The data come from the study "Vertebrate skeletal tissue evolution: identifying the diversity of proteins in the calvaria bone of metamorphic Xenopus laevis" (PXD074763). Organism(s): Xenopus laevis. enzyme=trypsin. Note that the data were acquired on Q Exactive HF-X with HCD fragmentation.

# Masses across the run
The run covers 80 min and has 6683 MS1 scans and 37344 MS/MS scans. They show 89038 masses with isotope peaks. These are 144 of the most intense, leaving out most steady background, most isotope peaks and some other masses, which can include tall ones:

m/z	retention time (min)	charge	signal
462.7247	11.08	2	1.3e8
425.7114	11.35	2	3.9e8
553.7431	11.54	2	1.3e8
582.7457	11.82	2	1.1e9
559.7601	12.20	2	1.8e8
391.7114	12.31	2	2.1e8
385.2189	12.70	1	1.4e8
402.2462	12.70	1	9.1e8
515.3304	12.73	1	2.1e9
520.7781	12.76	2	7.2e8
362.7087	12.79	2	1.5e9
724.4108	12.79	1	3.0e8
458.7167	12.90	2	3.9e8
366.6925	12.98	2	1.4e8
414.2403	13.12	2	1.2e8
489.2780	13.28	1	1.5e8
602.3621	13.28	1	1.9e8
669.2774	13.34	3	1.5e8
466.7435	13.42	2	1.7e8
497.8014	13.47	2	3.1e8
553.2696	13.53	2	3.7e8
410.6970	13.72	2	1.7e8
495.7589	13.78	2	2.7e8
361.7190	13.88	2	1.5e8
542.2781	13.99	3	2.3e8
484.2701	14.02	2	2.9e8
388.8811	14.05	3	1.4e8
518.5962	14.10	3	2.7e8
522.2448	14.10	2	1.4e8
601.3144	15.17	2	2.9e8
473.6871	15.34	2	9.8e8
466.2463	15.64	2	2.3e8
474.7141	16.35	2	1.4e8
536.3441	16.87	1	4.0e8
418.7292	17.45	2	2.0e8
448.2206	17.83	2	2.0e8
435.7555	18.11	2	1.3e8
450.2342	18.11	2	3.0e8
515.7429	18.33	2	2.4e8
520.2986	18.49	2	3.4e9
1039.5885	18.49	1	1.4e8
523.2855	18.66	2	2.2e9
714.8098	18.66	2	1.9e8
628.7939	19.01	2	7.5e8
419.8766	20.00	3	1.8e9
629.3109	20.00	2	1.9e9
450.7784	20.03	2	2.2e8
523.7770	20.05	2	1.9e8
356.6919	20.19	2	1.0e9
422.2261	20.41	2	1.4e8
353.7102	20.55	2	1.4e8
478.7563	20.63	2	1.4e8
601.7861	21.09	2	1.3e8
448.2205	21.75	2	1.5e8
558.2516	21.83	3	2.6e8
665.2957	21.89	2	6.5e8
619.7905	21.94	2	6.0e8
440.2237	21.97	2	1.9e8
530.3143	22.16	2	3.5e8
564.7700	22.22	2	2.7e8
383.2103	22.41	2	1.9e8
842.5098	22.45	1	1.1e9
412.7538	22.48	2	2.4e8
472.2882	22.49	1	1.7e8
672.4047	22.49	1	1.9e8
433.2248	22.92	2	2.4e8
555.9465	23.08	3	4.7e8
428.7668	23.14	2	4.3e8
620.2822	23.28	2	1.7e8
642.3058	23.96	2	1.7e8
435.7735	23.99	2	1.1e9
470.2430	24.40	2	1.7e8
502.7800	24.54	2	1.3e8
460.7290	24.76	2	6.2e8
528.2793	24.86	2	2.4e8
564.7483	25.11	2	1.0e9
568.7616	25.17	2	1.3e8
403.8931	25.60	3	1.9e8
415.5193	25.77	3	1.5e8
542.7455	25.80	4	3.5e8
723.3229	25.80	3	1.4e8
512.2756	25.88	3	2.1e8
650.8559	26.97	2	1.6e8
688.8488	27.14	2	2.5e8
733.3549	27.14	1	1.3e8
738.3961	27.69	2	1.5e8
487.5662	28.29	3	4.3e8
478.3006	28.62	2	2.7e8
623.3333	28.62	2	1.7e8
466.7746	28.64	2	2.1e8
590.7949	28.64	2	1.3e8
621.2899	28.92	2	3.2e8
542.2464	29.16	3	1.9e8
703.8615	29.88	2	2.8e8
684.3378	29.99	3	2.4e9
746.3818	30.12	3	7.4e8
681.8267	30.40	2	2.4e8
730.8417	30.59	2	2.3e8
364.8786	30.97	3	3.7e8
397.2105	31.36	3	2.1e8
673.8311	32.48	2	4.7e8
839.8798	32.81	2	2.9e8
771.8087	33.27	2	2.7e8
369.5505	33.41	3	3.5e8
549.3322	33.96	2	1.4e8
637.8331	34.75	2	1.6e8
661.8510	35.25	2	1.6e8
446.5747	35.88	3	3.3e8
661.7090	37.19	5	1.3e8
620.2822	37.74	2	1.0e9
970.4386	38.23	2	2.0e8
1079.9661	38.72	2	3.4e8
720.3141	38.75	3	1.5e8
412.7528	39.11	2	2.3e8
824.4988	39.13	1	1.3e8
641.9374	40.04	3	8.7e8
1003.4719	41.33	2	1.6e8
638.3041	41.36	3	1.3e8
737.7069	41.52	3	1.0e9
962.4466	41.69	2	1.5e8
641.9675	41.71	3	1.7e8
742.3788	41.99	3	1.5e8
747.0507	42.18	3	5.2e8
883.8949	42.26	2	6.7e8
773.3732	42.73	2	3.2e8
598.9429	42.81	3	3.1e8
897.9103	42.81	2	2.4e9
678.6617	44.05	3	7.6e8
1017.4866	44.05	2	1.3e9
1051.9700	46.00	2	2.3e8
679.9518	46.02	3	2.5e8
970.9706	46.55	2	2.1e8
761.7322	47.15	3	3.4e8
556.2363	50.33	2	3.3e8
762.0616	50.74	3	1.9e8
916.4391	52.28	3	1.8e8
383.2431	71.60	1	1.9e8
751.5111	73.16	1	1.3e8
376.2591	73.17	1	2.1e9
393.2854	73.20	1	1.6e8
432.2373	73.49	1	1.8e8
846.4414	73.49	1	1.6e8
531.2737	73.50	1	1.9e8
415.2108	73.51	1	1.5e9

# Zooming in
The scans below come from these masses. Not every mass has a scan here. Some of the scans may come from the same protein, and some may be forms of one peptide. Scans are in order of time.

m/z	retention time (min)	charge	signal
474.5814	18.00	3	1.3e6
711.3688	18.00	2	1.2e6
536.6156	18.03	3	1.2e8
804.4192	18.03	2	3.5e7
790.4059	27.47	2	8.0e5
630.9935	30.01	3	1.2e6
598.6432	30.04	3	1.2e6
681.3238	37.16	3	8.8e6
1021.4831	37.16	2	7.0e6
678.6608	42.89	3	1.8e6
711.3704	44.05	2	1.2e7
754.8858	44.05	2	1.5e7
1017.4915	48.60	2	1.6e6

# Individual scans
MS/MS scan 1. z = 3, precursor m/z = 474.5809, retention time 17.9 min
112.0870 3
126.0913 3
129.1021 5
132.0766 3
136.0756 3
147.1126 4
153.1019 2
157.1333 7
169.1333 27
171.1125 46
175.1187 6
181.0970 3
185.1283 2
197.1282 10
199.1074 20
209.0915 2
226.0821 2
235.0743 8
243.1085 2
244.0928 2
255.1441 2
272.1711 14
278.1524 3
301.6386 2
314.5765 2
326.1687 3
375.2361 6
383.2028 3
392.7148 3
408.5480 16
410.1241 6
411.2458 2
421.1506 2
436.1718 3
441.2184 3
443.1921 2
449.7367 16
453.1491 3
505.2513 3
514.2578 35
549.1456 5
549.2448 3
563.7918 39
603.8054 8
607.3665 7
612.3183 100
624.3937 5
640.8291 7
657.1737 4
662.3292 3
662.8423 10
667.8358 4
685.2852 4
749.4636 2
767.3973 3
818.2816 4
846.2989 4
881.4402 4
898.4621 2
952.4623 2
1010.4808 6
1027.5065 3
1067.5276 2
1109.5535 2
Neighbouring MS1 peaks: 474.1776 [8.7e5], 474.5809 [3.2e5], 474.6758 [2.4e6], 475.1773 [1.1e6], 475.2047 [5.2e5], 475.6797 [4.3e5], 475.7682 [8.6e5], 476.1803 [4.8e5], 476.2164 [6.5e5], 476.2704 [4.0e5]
Assigned peaks: 112.0870 [imm. R-NH3] | 169.1333 [int. PV-CO] | 171.1125 [a2] | 175.1187 [y1] | 181.0970 [b2-H2O] | 197.1282 [int. PV] | 199.1074 [b2] | 226.0821 [int. EN-H2O] | 244.0928 [int. EN] | 255.1441 [y2-NH3] | 272.1711 [y2] | 278.1524 [b3-H2O] | 326.1687 [int. PVE] | 392.7148 [y6++] | 408.5480 [y10+++] | 411.2458 [y3-NH3] | 441.2184 [y7-NH3++] | 449.7367 [y7++] | 505.2513 [y8-H2O++] | 514.2578 [y8++] | 563.7918 [y9++] | 603.8054 [y10-NH3++] | 607.3665 [y5-NH3] | 612.3183 [y10++] | 624.3937 [y5] | 662.8423 [y11++] | 767.3973 [y6-NH3] | 881.4402 [y7-NH3] | 898.4621 [y7] | 1010.4808 [y8-NH3] | 1027.5065 [y8] | 1109.5535 [y9-NH3]
Top candidate: PTPVENC(+57.02)PVRPR
Reliability: near certain, 99%
Protein: Cystatin fetuin-A-type domain-containing protein (XELAEV_18029649mg, A0A974CTW0)

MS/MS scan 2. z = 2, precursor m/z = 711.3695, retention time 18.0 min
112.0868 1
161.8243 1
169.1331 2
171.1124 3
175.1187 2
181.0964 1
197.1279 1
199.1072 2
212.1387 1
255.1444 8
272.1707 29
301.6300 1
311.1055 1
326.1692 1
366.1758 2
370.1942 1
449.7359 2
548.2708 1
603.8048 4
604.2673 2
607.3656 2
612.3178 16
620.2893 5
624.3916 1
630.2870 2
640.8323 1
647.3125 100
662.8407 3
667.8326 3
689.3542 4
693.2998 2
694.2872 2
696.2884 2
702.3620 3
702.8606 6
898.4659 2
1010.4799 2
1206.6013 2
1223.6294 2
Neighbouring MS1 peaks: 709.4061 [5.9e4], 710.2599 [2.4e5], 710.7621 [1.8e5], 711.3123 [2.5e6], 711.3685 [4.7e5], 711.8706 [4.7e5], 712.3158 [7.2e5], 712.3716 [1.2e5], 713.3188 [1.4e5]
Same neutral mass as scan 1, in a different charge state and at about the same time. Shared peaks include scan 1's b2, y1, y2, y5, y7, y7++, y10++ and y11++.
Assigned peaks: 112.0868 [imm. R-NH3] | 171.1124 [a2] | 175.1187 [y1] | 181.0964 [b2-H2O] | 199.1072 [b2] | 255.1444 [y2-NH3] | 272.1707 [y2] | 326.1692 [int. PVE] | 449.7359 [y7++] | 603.8048 [y10-NH3++] | 607.3656 [y5-NH3] | 612.3178 [y10++] | 624.3916 [y5] | 662.8407 [y11++] | 702.3620 [p-H2O++] | 702.8606 [p-NH3++] | 898.4659 [y7] | 1010.4799 [y8-NH3] | 1206.6013 [y10-NH3] | 1223.6294 [y10]
Top candidate: PTPVENC(+57.02)PVRPR
Reliability: near certain, 99%
Protein: Cystatin fetuin-A-type domain-containing protein (XELAEV_18029649mg, A0A974CTW0)

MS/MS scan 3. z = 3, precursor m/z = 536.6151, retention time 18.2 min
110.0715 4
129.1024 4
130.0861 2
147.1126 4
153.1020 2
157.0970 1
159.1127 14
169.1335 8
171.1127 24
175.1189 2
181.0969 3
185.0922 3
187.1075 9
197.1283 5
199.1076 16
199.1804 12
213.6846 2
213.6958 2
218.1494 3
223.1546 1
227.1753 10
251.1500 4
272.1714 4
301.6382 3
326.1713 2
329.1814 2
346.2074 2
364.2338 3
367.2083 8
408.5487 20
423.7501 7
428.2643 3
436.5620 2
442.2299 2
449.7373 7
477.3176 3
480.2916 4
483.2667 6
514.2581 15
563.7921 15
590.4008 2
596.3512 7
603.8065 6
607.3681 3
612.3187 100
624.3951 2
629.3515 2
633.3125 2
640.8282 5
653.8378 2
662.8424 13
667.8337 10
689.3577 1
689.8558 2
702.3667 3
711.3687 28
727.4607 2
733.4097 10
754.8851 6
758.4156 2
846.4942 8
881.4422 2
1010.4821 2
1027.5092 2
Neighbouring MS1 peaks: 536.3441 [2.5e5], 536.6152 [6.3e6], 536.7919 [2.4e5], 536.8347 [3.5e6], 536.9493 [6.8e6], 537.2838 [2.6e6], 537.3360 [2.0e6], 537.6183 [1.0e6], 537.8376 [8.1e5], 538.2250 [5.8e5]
Compared with scan 2, the neutral mass is about 186.10 Da heavier. The two peak together, so the shorter may have broken off the longer in the ion source. The peaks in common include scan 2's y1, y2, y5, y7++, y10++ and y11++.
Assigned peaks: 157.0970 [int. SP-CO] | 159.1127 [a2] | 169.1335 [int. PV-CO] | 171.1127 [int. PT-CO] | 175.1189 [y1] | 181.0969 [int. PT-H2O] | 185.0922 [int. SP] | 187.1075 [b2] | 197.1283 [int. PV] | 199.1076 [int. PT] | 272.1714 [y2] | 326.1713 [int. PVE] | 442.2299 [y11+++] | 449.7373 [y7++] | 514.2581 [y8++] | 563.7921 [y9++] | 603.8065 [y10-NH3++] | 607.3681 [y5-NH3] | 612.3187 [y10++] | 624.3951 [y5] | 653.8378 [y11-H2O++] | 662.8424 [y11++] | 702.3667 [y12-H2O++] | 711.3687 [y12++] | 754.8851 [y13++] | 881.4422 [y7-NH3] | 1010.4821 [y8-NH3] | 1027.5092 [y8]
Top candidate: VSPTPVENC(+57.02)PVRPR
Reliability: near certain, 99%
Protein: Cystatin fetuin-A-type domain-containing protein (XELAEV_18029649mg, A0A974CTW0)

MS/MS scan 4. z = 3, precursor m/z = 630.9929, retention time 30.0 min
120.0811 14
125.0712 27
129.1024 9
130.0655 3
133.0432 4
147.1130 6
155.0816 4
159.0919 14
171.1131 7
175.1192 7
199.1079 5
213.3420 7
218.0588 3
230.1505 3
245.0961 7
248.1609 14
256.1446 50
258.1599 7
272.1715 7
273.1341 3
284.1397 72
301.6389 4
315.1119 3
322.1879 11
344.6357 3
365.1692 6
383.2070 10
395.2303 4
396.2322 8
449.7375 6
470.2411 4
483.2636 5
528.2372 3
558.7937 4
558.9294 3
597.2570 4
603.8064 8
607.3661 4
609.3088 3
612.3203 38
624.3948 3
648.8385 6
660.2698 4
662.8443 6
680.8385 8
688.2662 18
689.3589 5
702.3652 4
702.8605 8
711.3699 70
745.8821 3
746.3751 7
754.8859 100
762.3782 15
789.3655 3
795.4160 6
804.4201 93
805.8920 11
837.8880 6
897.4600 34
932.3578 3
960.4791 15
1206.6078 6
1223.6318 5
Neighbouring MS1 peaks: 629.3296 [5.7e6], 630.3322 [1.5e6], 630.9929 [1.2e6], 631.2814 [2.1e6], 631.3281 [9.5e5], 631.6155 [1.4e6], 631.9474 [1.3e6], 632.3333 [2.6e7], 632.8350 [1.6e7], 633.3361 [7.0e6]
Compared with scan 3, this peptide measures about 283.13 Da heavier. Shared peaks include that scan's y1, y2, y5, y7++, y10++, y11++, y12++ and y13++. Shifted by that mass: that scan's b2 to 470.2411 (b4 here).
Assigned peaks: 133.0432 [imm. C(cam)] | 159.0919 [imm. W] | 171.1131 [int. PT-CO] | 175.1192 [y1] | 199.1079 [int. PT] | 256.1446 [a2] | 272.1715 [y2] | 284.1397 [b2] | 383.2070 [b3] | 395.2303 [int. PTPV] | 449.7375 [y7++] | 470.2411 [b4] | 603.8064 [y10-NH3++] | 607.3661 [y5-NH3] | 612.3203 [y10++] | 624.3948 [y5] | 662.8443 [y11++] | 702.3652 [y12-H2O++] | 702.8605 [y12-NH3++] | 711.3699 [y12++] | 745.8821 [y13-H2O++] | 746.3751 [y13-NH3++] | 754.8859 [y13++] | 795.4160 [y14-H2O++] | 804.4201 [y14++] | 897.4600 [y15++] | 1206.6078 [y10-NH3] | 1223.6318 [y10]
Top candidate: PWVSPTPVENC(+57.02)PVRPR
Reliability: near certain, 99%
Protein: Cystatin fetuin-A-type domain-containing protein (XELAEV_18029649mg, A0A974CTW0)

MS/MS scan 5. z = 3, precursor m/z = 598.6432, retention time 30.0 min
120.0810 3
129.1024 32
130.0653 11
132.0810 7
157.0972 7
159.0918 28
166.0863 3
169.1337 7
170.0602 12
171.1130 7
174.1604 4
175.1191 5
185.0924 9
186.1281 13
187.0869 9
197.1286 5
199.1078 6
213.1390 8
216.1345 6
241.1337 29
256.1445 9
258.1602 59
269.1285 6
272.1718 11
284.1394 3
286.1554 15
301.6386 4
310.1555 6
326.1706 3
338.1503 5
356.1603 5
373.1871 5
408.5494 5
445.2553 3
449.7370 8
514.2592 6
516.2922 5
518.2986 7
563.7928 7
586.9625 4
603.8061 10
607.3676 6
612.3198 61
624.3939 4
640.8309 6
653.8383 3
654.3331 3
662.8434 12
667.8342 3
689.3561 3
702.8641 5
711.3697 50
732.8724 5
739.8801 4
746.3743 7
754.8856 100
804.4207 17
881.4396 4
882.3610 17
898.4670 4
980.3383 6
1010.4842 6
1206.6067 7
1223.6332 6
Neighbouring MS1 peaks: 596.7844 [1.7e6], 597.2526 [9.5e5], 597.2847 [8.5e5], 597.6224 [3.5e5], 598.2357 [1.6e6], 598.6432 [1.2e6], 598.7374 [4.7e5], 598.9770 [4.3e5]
Against scan 4, the neutral mass is about 97.05 Da lighter. Shared peaks include that scan's y5, y7++, y10, y10++, y11++, y12++, y13++ and y14++. Moved by the same mass: that scan's b3 to 286.1554 (b2 here), b4 to 373.1871 (b3 here).
Assigned peaks: 157.0972 [int. SP-CO] | 159.0918 [imm. W] | 169.1337 [int. PV-CO] | 171.1130 [int. PT-CO] | 175.1191 [y1] | 185.0924 [int. SP] | 197.1286 [int. PV] | 199.1078 [int. PT] | 258.1602 [a2] | 272.1718 [y2] | 286.1554 [b2] | 326.1706 [int. PVE] | 373.1871 [b3] | 449.7370 [y7++] | 514.2592 [y8++] | 563.7928 [y9++] | 603.8061 [y10-NH3++] | 607.3676 [y5-NH3] | 612.3198 [y10++] | 624.3939 [y5] | 653.8383 [y11-H2O++] | 654.3331 [y11-NH3++] | 662.8434 [y11++] | 711.3697 [y12++] | 746.3743 [y13-NH3++] | 754.8856 [y13++] | 804.4207 [y14++] | 881.4396 [y7-NH3] | 898.4670 [y7] | 1206.6067 [y10-NH3] | 1223.6332 [y10]
Top candidate: WVSPTPVENC(+57.02)PVRPR
Reliability: near certain, 99%
Protein: Cystatin fetuin-A-type domain-containing protein (XELAEV_18029649mg, A0A974CTW0)

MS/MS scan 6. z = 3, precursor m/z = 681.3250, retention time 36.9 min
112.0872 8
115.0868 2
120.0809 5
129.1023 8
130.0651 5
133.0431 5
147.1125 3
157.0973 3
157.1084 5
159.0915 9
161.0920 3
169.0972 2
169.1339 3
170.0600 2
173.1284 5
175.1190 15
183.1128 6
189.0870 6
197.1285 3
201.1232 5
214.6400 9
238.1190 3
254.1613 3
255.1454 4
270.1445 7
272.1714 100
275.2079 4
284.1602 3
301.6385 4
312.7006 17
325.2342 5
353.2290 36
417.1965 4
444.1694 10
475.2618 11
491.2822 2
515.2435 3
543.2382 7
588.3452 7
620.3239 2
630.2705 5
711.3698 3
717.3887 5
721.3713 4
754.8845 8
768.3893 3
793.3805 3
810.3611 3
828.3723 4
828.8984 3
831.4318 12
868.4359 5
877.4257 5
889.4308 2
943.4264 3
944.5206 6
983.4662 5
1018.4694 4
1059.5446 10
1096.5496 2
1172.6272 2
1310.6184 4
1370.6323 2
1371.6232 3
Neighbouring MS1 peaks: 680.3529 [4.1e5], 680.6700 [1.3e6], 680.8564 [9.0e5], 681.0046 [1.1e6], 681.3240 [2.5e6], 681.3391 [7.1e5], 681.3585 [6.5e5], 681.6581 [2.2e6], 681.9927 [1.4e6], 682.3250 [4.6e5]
Assigned peaks: 112.0872 [imm. R-NH3] | 133.0431 [a1] | 157.1084 [y1-H2O] | 159.0915 [imm. W] | 169.1339 [int. PV-CO] | 175.1190 [y1] | 197.1285 [int. PV] | 214.6400 [y3++] | 254.1613 [y2-H2O] | 255.1454 [y2-NH3] | 272.1714 [y2] | 284.1602 [int. VSP] | 312.7006 [y5++] | 353.2290 [int. PVR] | 444.1694 [b3] | 515.2435 [a4] | 543.2382 [b4] | 630.2705 [b5] | 810.3611 [b7-H2O] | 828.3723 [b7] | 889.4308 [y7] | 1018.4694 [y8]
Top candidate: C(+57.02)PWVSPTPVENC(+47.98)PVRPR
Reliability: very likely, 85%
Protein: Cystatin fetuin-A-type domain-containing protein (XELAEV_18029649mg, A0A974CTW0)

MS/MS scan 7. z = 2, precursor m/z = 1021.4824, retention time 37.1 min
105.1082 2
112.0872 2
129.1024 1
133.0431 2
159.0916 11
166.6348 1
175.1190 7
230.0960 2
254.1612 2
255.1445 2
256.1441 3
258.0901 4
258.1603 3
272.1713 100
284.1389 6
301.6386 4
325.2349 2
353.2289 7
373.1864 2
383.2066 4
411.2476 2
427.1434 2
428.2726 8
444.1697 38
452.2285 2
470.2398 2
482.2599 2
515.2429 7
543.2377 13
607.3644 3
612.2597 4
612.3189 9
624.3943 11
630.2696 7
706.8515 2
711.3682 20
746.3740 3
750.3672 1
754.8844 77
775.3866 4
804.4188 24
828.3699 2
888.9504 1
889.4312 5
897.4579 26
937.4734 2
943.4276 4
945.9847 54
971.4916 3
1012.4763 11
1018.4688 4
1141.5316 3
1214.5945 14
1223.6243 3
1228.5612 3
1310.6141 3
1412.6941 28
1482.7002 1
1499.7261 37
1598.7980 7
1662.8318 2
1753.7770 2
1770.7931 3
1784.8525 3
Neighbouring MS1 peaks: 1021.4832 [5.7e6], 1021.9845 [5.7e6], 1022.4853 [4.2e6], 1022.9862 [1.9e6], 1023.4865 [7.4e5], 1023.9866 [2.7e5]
Same neutral mass as scan 6, at another charge and at about the same time. Shared peaks include scan 6's b3, b4, b5, b7, y1, y2, y7 and y8.
Assigned peaks: 112.0872 [imm. R-NH3] | 133.0431 [a1] | 159.0916 [imm. W] | 175.1190 [y1] | 230.0960 [a2] | 254.1612 [y2-H2O] | 255.1445 [y2-NH3] | 256.1441 [int. PW-CO] | 258.0901 [b2] | 272.1713 [y2] | 284.1389 [int. PW] | 353.2289 [int. PVR] | 373.1864 [int. WVS] | 383.2066 [int. PWV] | 411.2476 [y3-NH3] | 428.2726 [y3] | 444.1697 [b3] | 470.2398 [int. PWVS] | 515.2429 [a4] | 543.2377 [b4] | 607.3644 [y5-NH3] | 612.2597 [b5-H2O] | 624.3943 [y5] | 630.2696 [b5] | 706.8515 [y12++] | 750.3672 [y13++] | 775.3866 [y6] | 828.3699 [b7] | 889.4312 [y7] | 1012.4763 [p-H2O++] | 1018.4688 [y8] | 1214.5945 [y10] | 1412.6941 [y12] | 1482.7002 [y13-NH3] | 1499.7261 [y13] | 1598.7980 [y14] | 1753.7770 [b15-NH3] | 1770.7931 [b15]
Top candidate: C(+57.02)PWVSPTPVENC(+47.98)PVRPR
Reliability: very likely, 90%
Protein: Cystatin fetuin-A-type domain-containing protein (XELAEV_18029649mg, A0A974CTW0)

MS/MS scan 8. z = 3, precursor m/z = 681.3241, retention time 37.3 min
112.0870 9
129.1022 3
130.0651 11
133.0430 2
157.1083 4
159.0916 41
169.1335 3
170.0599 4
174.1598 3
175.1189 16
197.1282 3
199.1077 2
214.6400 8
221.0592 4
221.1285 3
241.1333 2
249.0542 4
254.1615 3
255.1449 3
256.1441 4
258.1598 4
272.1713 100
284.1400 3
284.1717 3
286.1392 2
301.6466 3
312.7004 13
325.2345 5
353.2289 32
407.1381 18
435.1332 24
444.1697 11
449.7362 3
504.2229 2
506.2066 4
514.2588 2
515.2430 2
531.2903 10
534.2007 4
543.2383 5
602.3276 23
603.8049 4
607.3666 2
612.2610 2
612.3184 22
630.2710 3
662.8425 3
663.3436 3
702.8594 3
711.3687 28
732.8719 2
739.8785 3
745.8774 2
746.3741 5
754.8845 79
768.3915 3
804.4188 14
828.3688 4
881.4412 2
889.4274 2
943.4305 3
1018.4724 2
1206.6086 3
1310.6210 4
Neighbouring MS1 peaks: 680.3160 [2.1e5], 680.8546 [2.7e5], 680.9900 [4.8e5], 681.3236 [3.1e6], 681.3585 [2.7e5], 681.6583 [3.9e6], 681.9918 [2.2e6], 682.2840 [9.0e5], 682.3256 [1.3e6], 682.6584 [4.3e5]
The same precursor as scan 6 and at about the same time. A modification may sit on another residue here, which would move the fragments between the two sites. Recurring here: scan 6's y1, y2, y3++ and y5++.
Assigned peaks: 112.0870 [imm. R-NH3] | 133.0430 [imm. C(cam)] | 157.1083 [y1-H2O] | 159.0916 [imm. W] | 169.1335 [int. PV-CO] | 175.1189 [y1] | 197.1282 [int. PV] | 199.1077 [int. PT] | 214.6400 [y3++] | 221.0592 [a2] | 249.0542 [b2] | 254.1615 [y2-H2O] | 255.1449 [y2-NH3] | 256.1441 [int. PW-CO] | 272.1713 [y2] | 284.1400 [int. PW] | 286.1392 [int. SPT] | 312.7004 [y5++] | 353.2289 [int. PVR] | 407.1381 [a3] | 435.1332 [b3] | 449.7362 [y7++] | 506.2066 [a4] | 514.2588 [y8++] | 534.2007 [b4] | 603.8049 [y10-NH3++] | 607.3666 [y5-NH3] | 612.3184 [y10++] | 662.8425 [y11++] | 663.3436 [y11++ M+1] | 702.8594 [y12-NH3++] | 711.3687 [y12++] | 745.8774 [y13-H2O++] | 746.3741 [y13-NH3++] | 754.8845 [y13++] | 804.4188 [y14++] | 881.4412 [y7-NH3] | 1206.6086 [y10-NH3]
Top candidate: C(+47.98)PWVSPTPVENC(+57.02)PVRPR
Reliability: very likely, 85%
Protein: Cystatin fetuin-A-type domain-containing protein (XELAEV_18029649mg, A0A974CTW0)

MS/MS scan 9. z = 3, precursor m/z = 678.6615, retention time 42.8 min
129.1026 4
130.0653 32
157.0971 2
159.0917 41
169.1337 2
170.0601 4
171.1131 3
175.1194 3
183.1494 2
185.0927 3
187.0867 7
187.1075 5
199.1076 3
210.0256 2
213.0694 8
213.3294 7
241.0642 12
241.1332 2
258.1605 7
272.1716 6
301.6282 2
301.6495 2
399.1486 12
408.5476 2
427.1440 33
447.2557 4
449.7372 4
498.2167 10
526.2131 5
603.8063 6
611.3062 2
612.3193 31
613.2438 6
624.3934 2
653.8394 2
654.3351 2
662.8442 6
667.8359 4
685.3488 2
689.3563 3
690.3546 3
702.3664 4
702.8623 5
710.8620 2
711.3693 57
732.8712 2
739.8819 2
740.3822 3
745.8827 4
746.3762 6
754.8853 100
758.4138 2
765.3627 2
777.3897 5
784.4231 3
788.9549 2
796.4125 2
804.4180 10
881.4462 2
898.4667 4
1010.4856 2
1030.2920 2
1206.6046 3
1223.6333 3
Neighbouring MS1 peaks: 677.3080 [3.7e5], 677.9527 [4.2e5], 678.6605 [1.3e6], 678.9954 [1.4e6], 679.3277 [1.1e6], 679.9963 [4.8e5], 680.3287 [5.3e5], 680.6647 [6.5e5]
Compared with scan 7, this peptide measures about 7.99 Da lighter. The peaks in common include scan 7's y1, y2 and y5.
Assigned peaks: 157.0971 [int. SP-CO] | 159.0917 [imm. W] | 171.1131 [int. PT-CO] | 175.1194 [y1] | 185.0927 [int. SP] | 187.1075 [int. VS] | 199.1076 [int. PT] | 213.0694 [a2] | 241.0642 [b2] | 272.1716 [y2] | 399.1486 [a3] | 427.1440 [b3] | 449.7372 [y7++] | 498.2167 [a4] | 526.2131 [b4] | 603.8063 [y10-NH3++] | 612.3193 [y10++] | 613.2438 [b5] | 624.3934 [y5] | 653.8394 [y11-H2O++] | 654.3351 [y11-NH3++] | 662.8442 [y11++] | 702.3664 [y12-H2O++] | 702.8623 [y12-NH3++] | 711.3693 [y12++] | 745.8827 [y13-H2O++] | 746.3762 [y13-NH3++] | 754.8853 [y13++] | 784.4231 [y6] | 804.4180 [y14++] | 881.4462 [y7-NH3] | 898.4667 [y7] | 1010.4856 [y8-NH3] | 1206.6046 [y10-NH3] | 1223.6333 [y10]
Top candidate: C(+39.99)PWVSPTPVENC(+57.02)PVRPR
Reliability: likely, 75%
Protein: Cystatin fetuin-A-type domain-containing protein (XELAEV_18029649mg, A0A974CTW0), if the peptide is right

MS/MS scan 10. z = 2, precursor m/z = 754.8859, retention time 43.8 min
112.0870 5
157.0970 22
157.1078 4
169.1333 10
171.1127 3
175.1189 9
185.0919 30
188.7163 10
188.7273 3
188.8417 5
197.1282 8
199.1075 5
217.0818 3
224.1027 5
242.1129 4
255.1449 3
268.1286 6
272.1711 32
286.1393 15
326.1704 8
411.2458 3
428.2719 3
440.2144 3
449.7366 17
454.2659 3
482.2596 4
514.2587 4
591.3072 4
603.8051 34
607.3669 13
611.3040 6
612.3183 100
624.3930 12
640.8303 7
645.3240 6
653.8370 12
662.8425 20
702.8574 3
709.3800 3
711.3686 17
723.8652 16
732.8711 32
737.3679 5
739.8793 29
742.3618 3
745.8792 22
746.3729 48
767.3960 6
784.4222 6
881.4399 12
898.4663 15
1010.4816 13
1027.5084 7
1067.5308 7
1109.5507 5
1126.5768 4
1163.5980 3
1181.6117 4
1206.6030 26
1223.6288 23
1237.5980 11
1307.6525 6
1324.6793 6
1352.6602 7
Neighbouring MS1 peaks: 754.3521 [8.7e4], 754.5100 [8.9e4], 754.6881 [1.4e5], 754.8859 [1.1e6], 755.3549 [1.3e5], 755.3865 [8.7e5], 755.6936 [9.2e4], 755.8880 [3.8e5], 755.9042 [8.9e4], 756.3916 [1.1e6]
Against scan 2, the neutral mass is about 87.03 Da heavier. Shared peaks include that scan's y1, y2, y5, y7, y7++, y10, y10++ and y11++. Moved by the same mass: that scan's b2 to 286.1393 (b3 here).
Assigned peaks: 112.0870 [imm. R-NH3] | 157.0970 [a2] | 157.1078 [y1-H2O] | 169.1333 [int. PV-CO] | 171.1127 [int. PT-CO] | 175.1189 [y1] | 185.0919 [b2] | 197.1282 [int. PV] | 199.1075 [int. PT] | 255.1449 [y2-NH3] | 268.1286 [b3-H2O] | 272.1711 [y2] | 286.1393 [b3] | 326.1704 [int. PVE] | 411.2458 [y3-NH3] | 428.2719 [y3] | 440.2144 [int. PVEN] | 449.7366 [y7++] | 454.2659 [a5] | 482.2596 [b5] | 514.2587 [y8++] | 603.8051 [y10-NH3++] | 607.3669 [y5-NH3] | 611.3040 [b6] | 612.3183 [y10++] | 624.3930 [y5] | 653.8370 [y11-H2O++] | 662.8425 [y11++] | 702.8574 [y12-NH3++] | 711.3686 [y12++] | 745.8792 [p-H2O++] | 746.3729 [p-NH3++] | 767.3960 [y6-NH3] | 784.4222 [y6] | 881.4399 [y7-NH3] | 898.4663 [y7] | 1010.4816 [y8-NH3] | 1027.5084 [y8] | 1109.5507 [y9-NH3] | 1126.5768 [y9] | 1206.6030 [y10-NH3] | 1223.6288 [y10] | 1237.5980 [b11] | 1307.6525 [y11-NH3] | 1324.6793 [y11]
Top candidate: SPTPVENC(+57.02)PVRPR
Reliability: near certain, 99%
Protein: Cystatin fetuin-A-type domain-containing protein (XELAEV_18029649mg, A0A974CTW0)

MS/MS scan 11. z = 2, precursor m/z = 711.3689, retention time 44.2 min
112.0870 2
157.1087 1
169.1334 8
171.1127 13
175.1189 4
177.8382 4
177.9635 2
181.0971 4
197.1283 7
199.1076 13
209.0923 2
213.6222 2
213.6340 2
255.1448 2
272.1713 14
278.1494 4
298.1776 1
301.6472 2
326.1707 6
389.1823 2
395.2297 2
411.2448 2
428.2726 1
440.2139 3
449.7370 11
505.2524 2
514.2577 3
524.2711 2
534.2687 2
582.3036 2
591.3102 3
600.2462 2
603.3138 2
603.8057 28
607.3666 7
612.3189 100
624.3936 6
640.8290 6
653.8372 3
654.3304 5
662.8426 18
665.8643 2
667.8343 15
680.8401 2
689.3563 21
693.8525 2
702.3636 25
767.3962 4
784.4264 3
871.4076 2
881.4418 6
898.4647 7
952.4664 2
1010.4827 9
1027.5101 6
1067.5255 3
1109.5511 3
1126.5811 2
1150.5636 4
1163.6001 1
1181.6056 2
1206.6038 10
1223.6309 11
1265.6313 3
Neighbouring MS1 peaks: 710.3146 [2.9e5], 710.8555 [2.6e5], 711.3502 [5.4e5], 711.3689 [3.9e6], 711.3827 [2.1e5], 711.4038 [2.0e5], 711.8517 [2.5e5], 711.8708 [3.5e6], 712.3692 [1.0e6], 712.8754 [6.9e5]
Same precursor as scan 2, but 26 min later. Recurring here: that scan's y1, y2, y5, y7, y7++, y10, y10++ and y11++.
Assigned peaks: 112.0870 [imm. R-NH3] | 157.1087 [y1-H2O] | 169.1334 [int. PV-CO] | 171.1127 [a2] | 175.1189 [y1] | 181.0971 [b2-H2O] | 197.1283 [int. PV] | 199.1076 [b2] | 255.1448 [y2-NH3] | 272.1713 [y2] | 278.1494 [b3-H2O] | 298.1776 [int. TPV] | 326.1707 [int. PVE] | 395.2297 [b4] | 411.2448 [y3-NH3] | 428.2726 [y3] | 440.2139 [int. PVEN] | 449.7370 [y7++] | 505.2524 [y8-H2O++] | 514.2577 [y8++] | 524.2711 [b5] | 600.2462 [int. PVENC(+57.02)] | 603.3138 [y10-H2O++] | 603.8057 [y10-NH3++] | 607.3666 [y5-NH3] | 612.3189 [y10++] | 624.3936 [y5] | 653.8372 [y11-H2O++] | 654.3304 [y11-NH3++] | 662.8426 [y11++] | 702.3636 [p-H2O++] | 767.3962 [y6-NH3] | 784.4264 [y6] | 881.4418 [y7-NH3] | 898.4647 [y7] | 1010.4827 [y8-NH3] | 1027.5101 [y8] | 1109.5511 [y9-NH3] | 1126.5811 [y9] | 1150.5636 [b10] | 1206.6038 [y10-NH3] | 1223.6309 [y10]
Top candidate: PTPVENC(+57.02)PVRPR
Reliability: near certain, 99%
Protein: Cystatin fetuin-A-type domain-containing protein (XELAEV_18029649mg, A0A974CTW0)

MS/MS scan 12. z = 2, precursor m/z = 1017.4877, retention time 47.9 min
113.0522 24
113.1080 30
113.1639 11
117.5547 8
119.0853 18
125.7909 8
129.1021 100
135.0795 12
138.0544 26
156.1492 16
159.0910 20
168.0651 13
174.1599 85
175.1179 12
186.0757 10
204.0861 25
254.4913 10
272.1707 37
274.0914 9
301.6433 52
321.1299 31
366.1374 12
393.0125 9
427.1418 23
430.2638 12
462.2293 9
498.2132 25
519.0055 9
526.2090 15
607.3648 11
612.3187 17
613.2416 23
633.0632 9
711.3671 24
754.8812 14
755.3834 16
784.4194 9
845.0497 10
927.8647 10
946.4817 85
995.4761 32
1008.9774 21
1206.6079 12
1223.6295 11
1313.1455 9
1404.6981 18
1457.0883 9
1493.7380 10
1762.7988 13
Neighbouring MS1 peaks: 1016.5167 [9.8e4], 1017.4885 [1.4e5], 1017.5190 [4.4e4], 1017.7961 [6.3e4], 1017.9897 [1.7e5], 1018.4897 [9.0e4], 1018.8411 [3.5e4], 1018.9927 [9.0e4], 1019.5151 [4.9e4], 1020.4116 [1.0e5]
Assigned peaks: 159.0910 [imm. W] | 175.1179 [y1] | 272.1707 [y2] | 427.1418 [b3] | 498.2132 [a4] | 526.2090 [b4] | 607.3648 [y5-NH3] | 612.3187 [y10++] | 613.2416 [b5] | 711.3671 [y12++] | 754.8812 [y13++] | 755.3834 [y13++ M+1] | 784.4194 [y6] | 1008.9774 [p-NH3++] | 1206.6079 [y10-NH3] | 1223.6295 [y10] | 1404.6981 [y12-NH3] | 1762.7988 [b15]
Top candidate: C(+39.99)PWVSPTPVENC(+57.02)PVRPR
Reliability: toss-up, 40%
Protein: Cystatin fetuin-A-type domain-containing protein (XELAEV_18029649mg, A0A974CTW0), if the peptide is right

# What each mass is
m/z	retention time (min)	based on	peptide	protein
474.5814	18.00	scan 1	PTPVENC(+57.02)PVRPR	Cystatin fetuin-A-type domain-containing protein (A0A974CTW0)
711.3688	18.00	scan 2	PTPVENC(+57.02)PVRPR	Cystatin fetuin-A-type domain-containing protein (A0A974CTW0)
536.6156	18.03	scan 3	VSPTPVENC(+57.02)PVRPR	Cystatin fetuin-A-type domain-containing protein (A0A974CTW0)
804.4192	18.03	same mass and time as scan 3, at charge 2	VSPTPVENC(+57.02)PVRPR	Cystatin fetuin-A-type domain-containing protein (A0A974CTW0)
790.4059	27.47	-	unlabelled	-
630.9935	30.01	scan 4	PWVSPTPVENC(+57.02)PVRPR	Cystatin fetuin-A-type domain-containing protein (A0A974CTW0)
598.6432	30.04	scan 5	WVSPTPVENC(+57.02)PVRPR	Cystatin fetuin-A-type domain-containing protein (A0A974CTW0)
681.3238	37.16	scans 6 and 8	C(+57.02)PWVSPTPVENC(+47.98)PVRPR	Cystatin fetuin-A-type domain-containing protein (A0A974CTW0)
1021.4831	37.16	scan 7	C(+57.02)PWVSPTPVENC(+47.98)PVRPR	Cystatin fetuin-A-type domain-containing protein (A0A974CTW0)
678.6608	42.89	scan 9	C(+39.99)PWVSPTPVENC(+57.02)PVRPR (uncertain)	Cystatin fetuin-A-type domain-containing protein (A0A974CTW0), if the peptide is right
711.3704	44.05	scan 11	PTPVENC(+57.02)PVRPR	Cystatin fetuin-A-type domain-containing protein (A0A974CTW0)
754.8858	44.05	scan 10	SPTPVENC(+57.02)PVRPR	Cystatin fetuin-A-type domain-containing protein (A0A974CTW0)
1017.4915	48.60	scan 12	C(+39.99)PWVSPTPVENC(+57.02)PVRPR (only a guess)	Cystatin fetuin-A-type domain-containing protein (A0A974CTW0), if the peptide is right

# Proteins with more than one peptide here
- Scans 1, 2, 3, 4, 5, 6, 7, 8, 10 and 11: 6 peptides of Cystatin fetuin-A-type domain-containing protein (XELAEV_18029649mg, A0A974CTW0). These scans cover residues 105-121 of its 355 residues. Scans 9 and 12 may belong here too.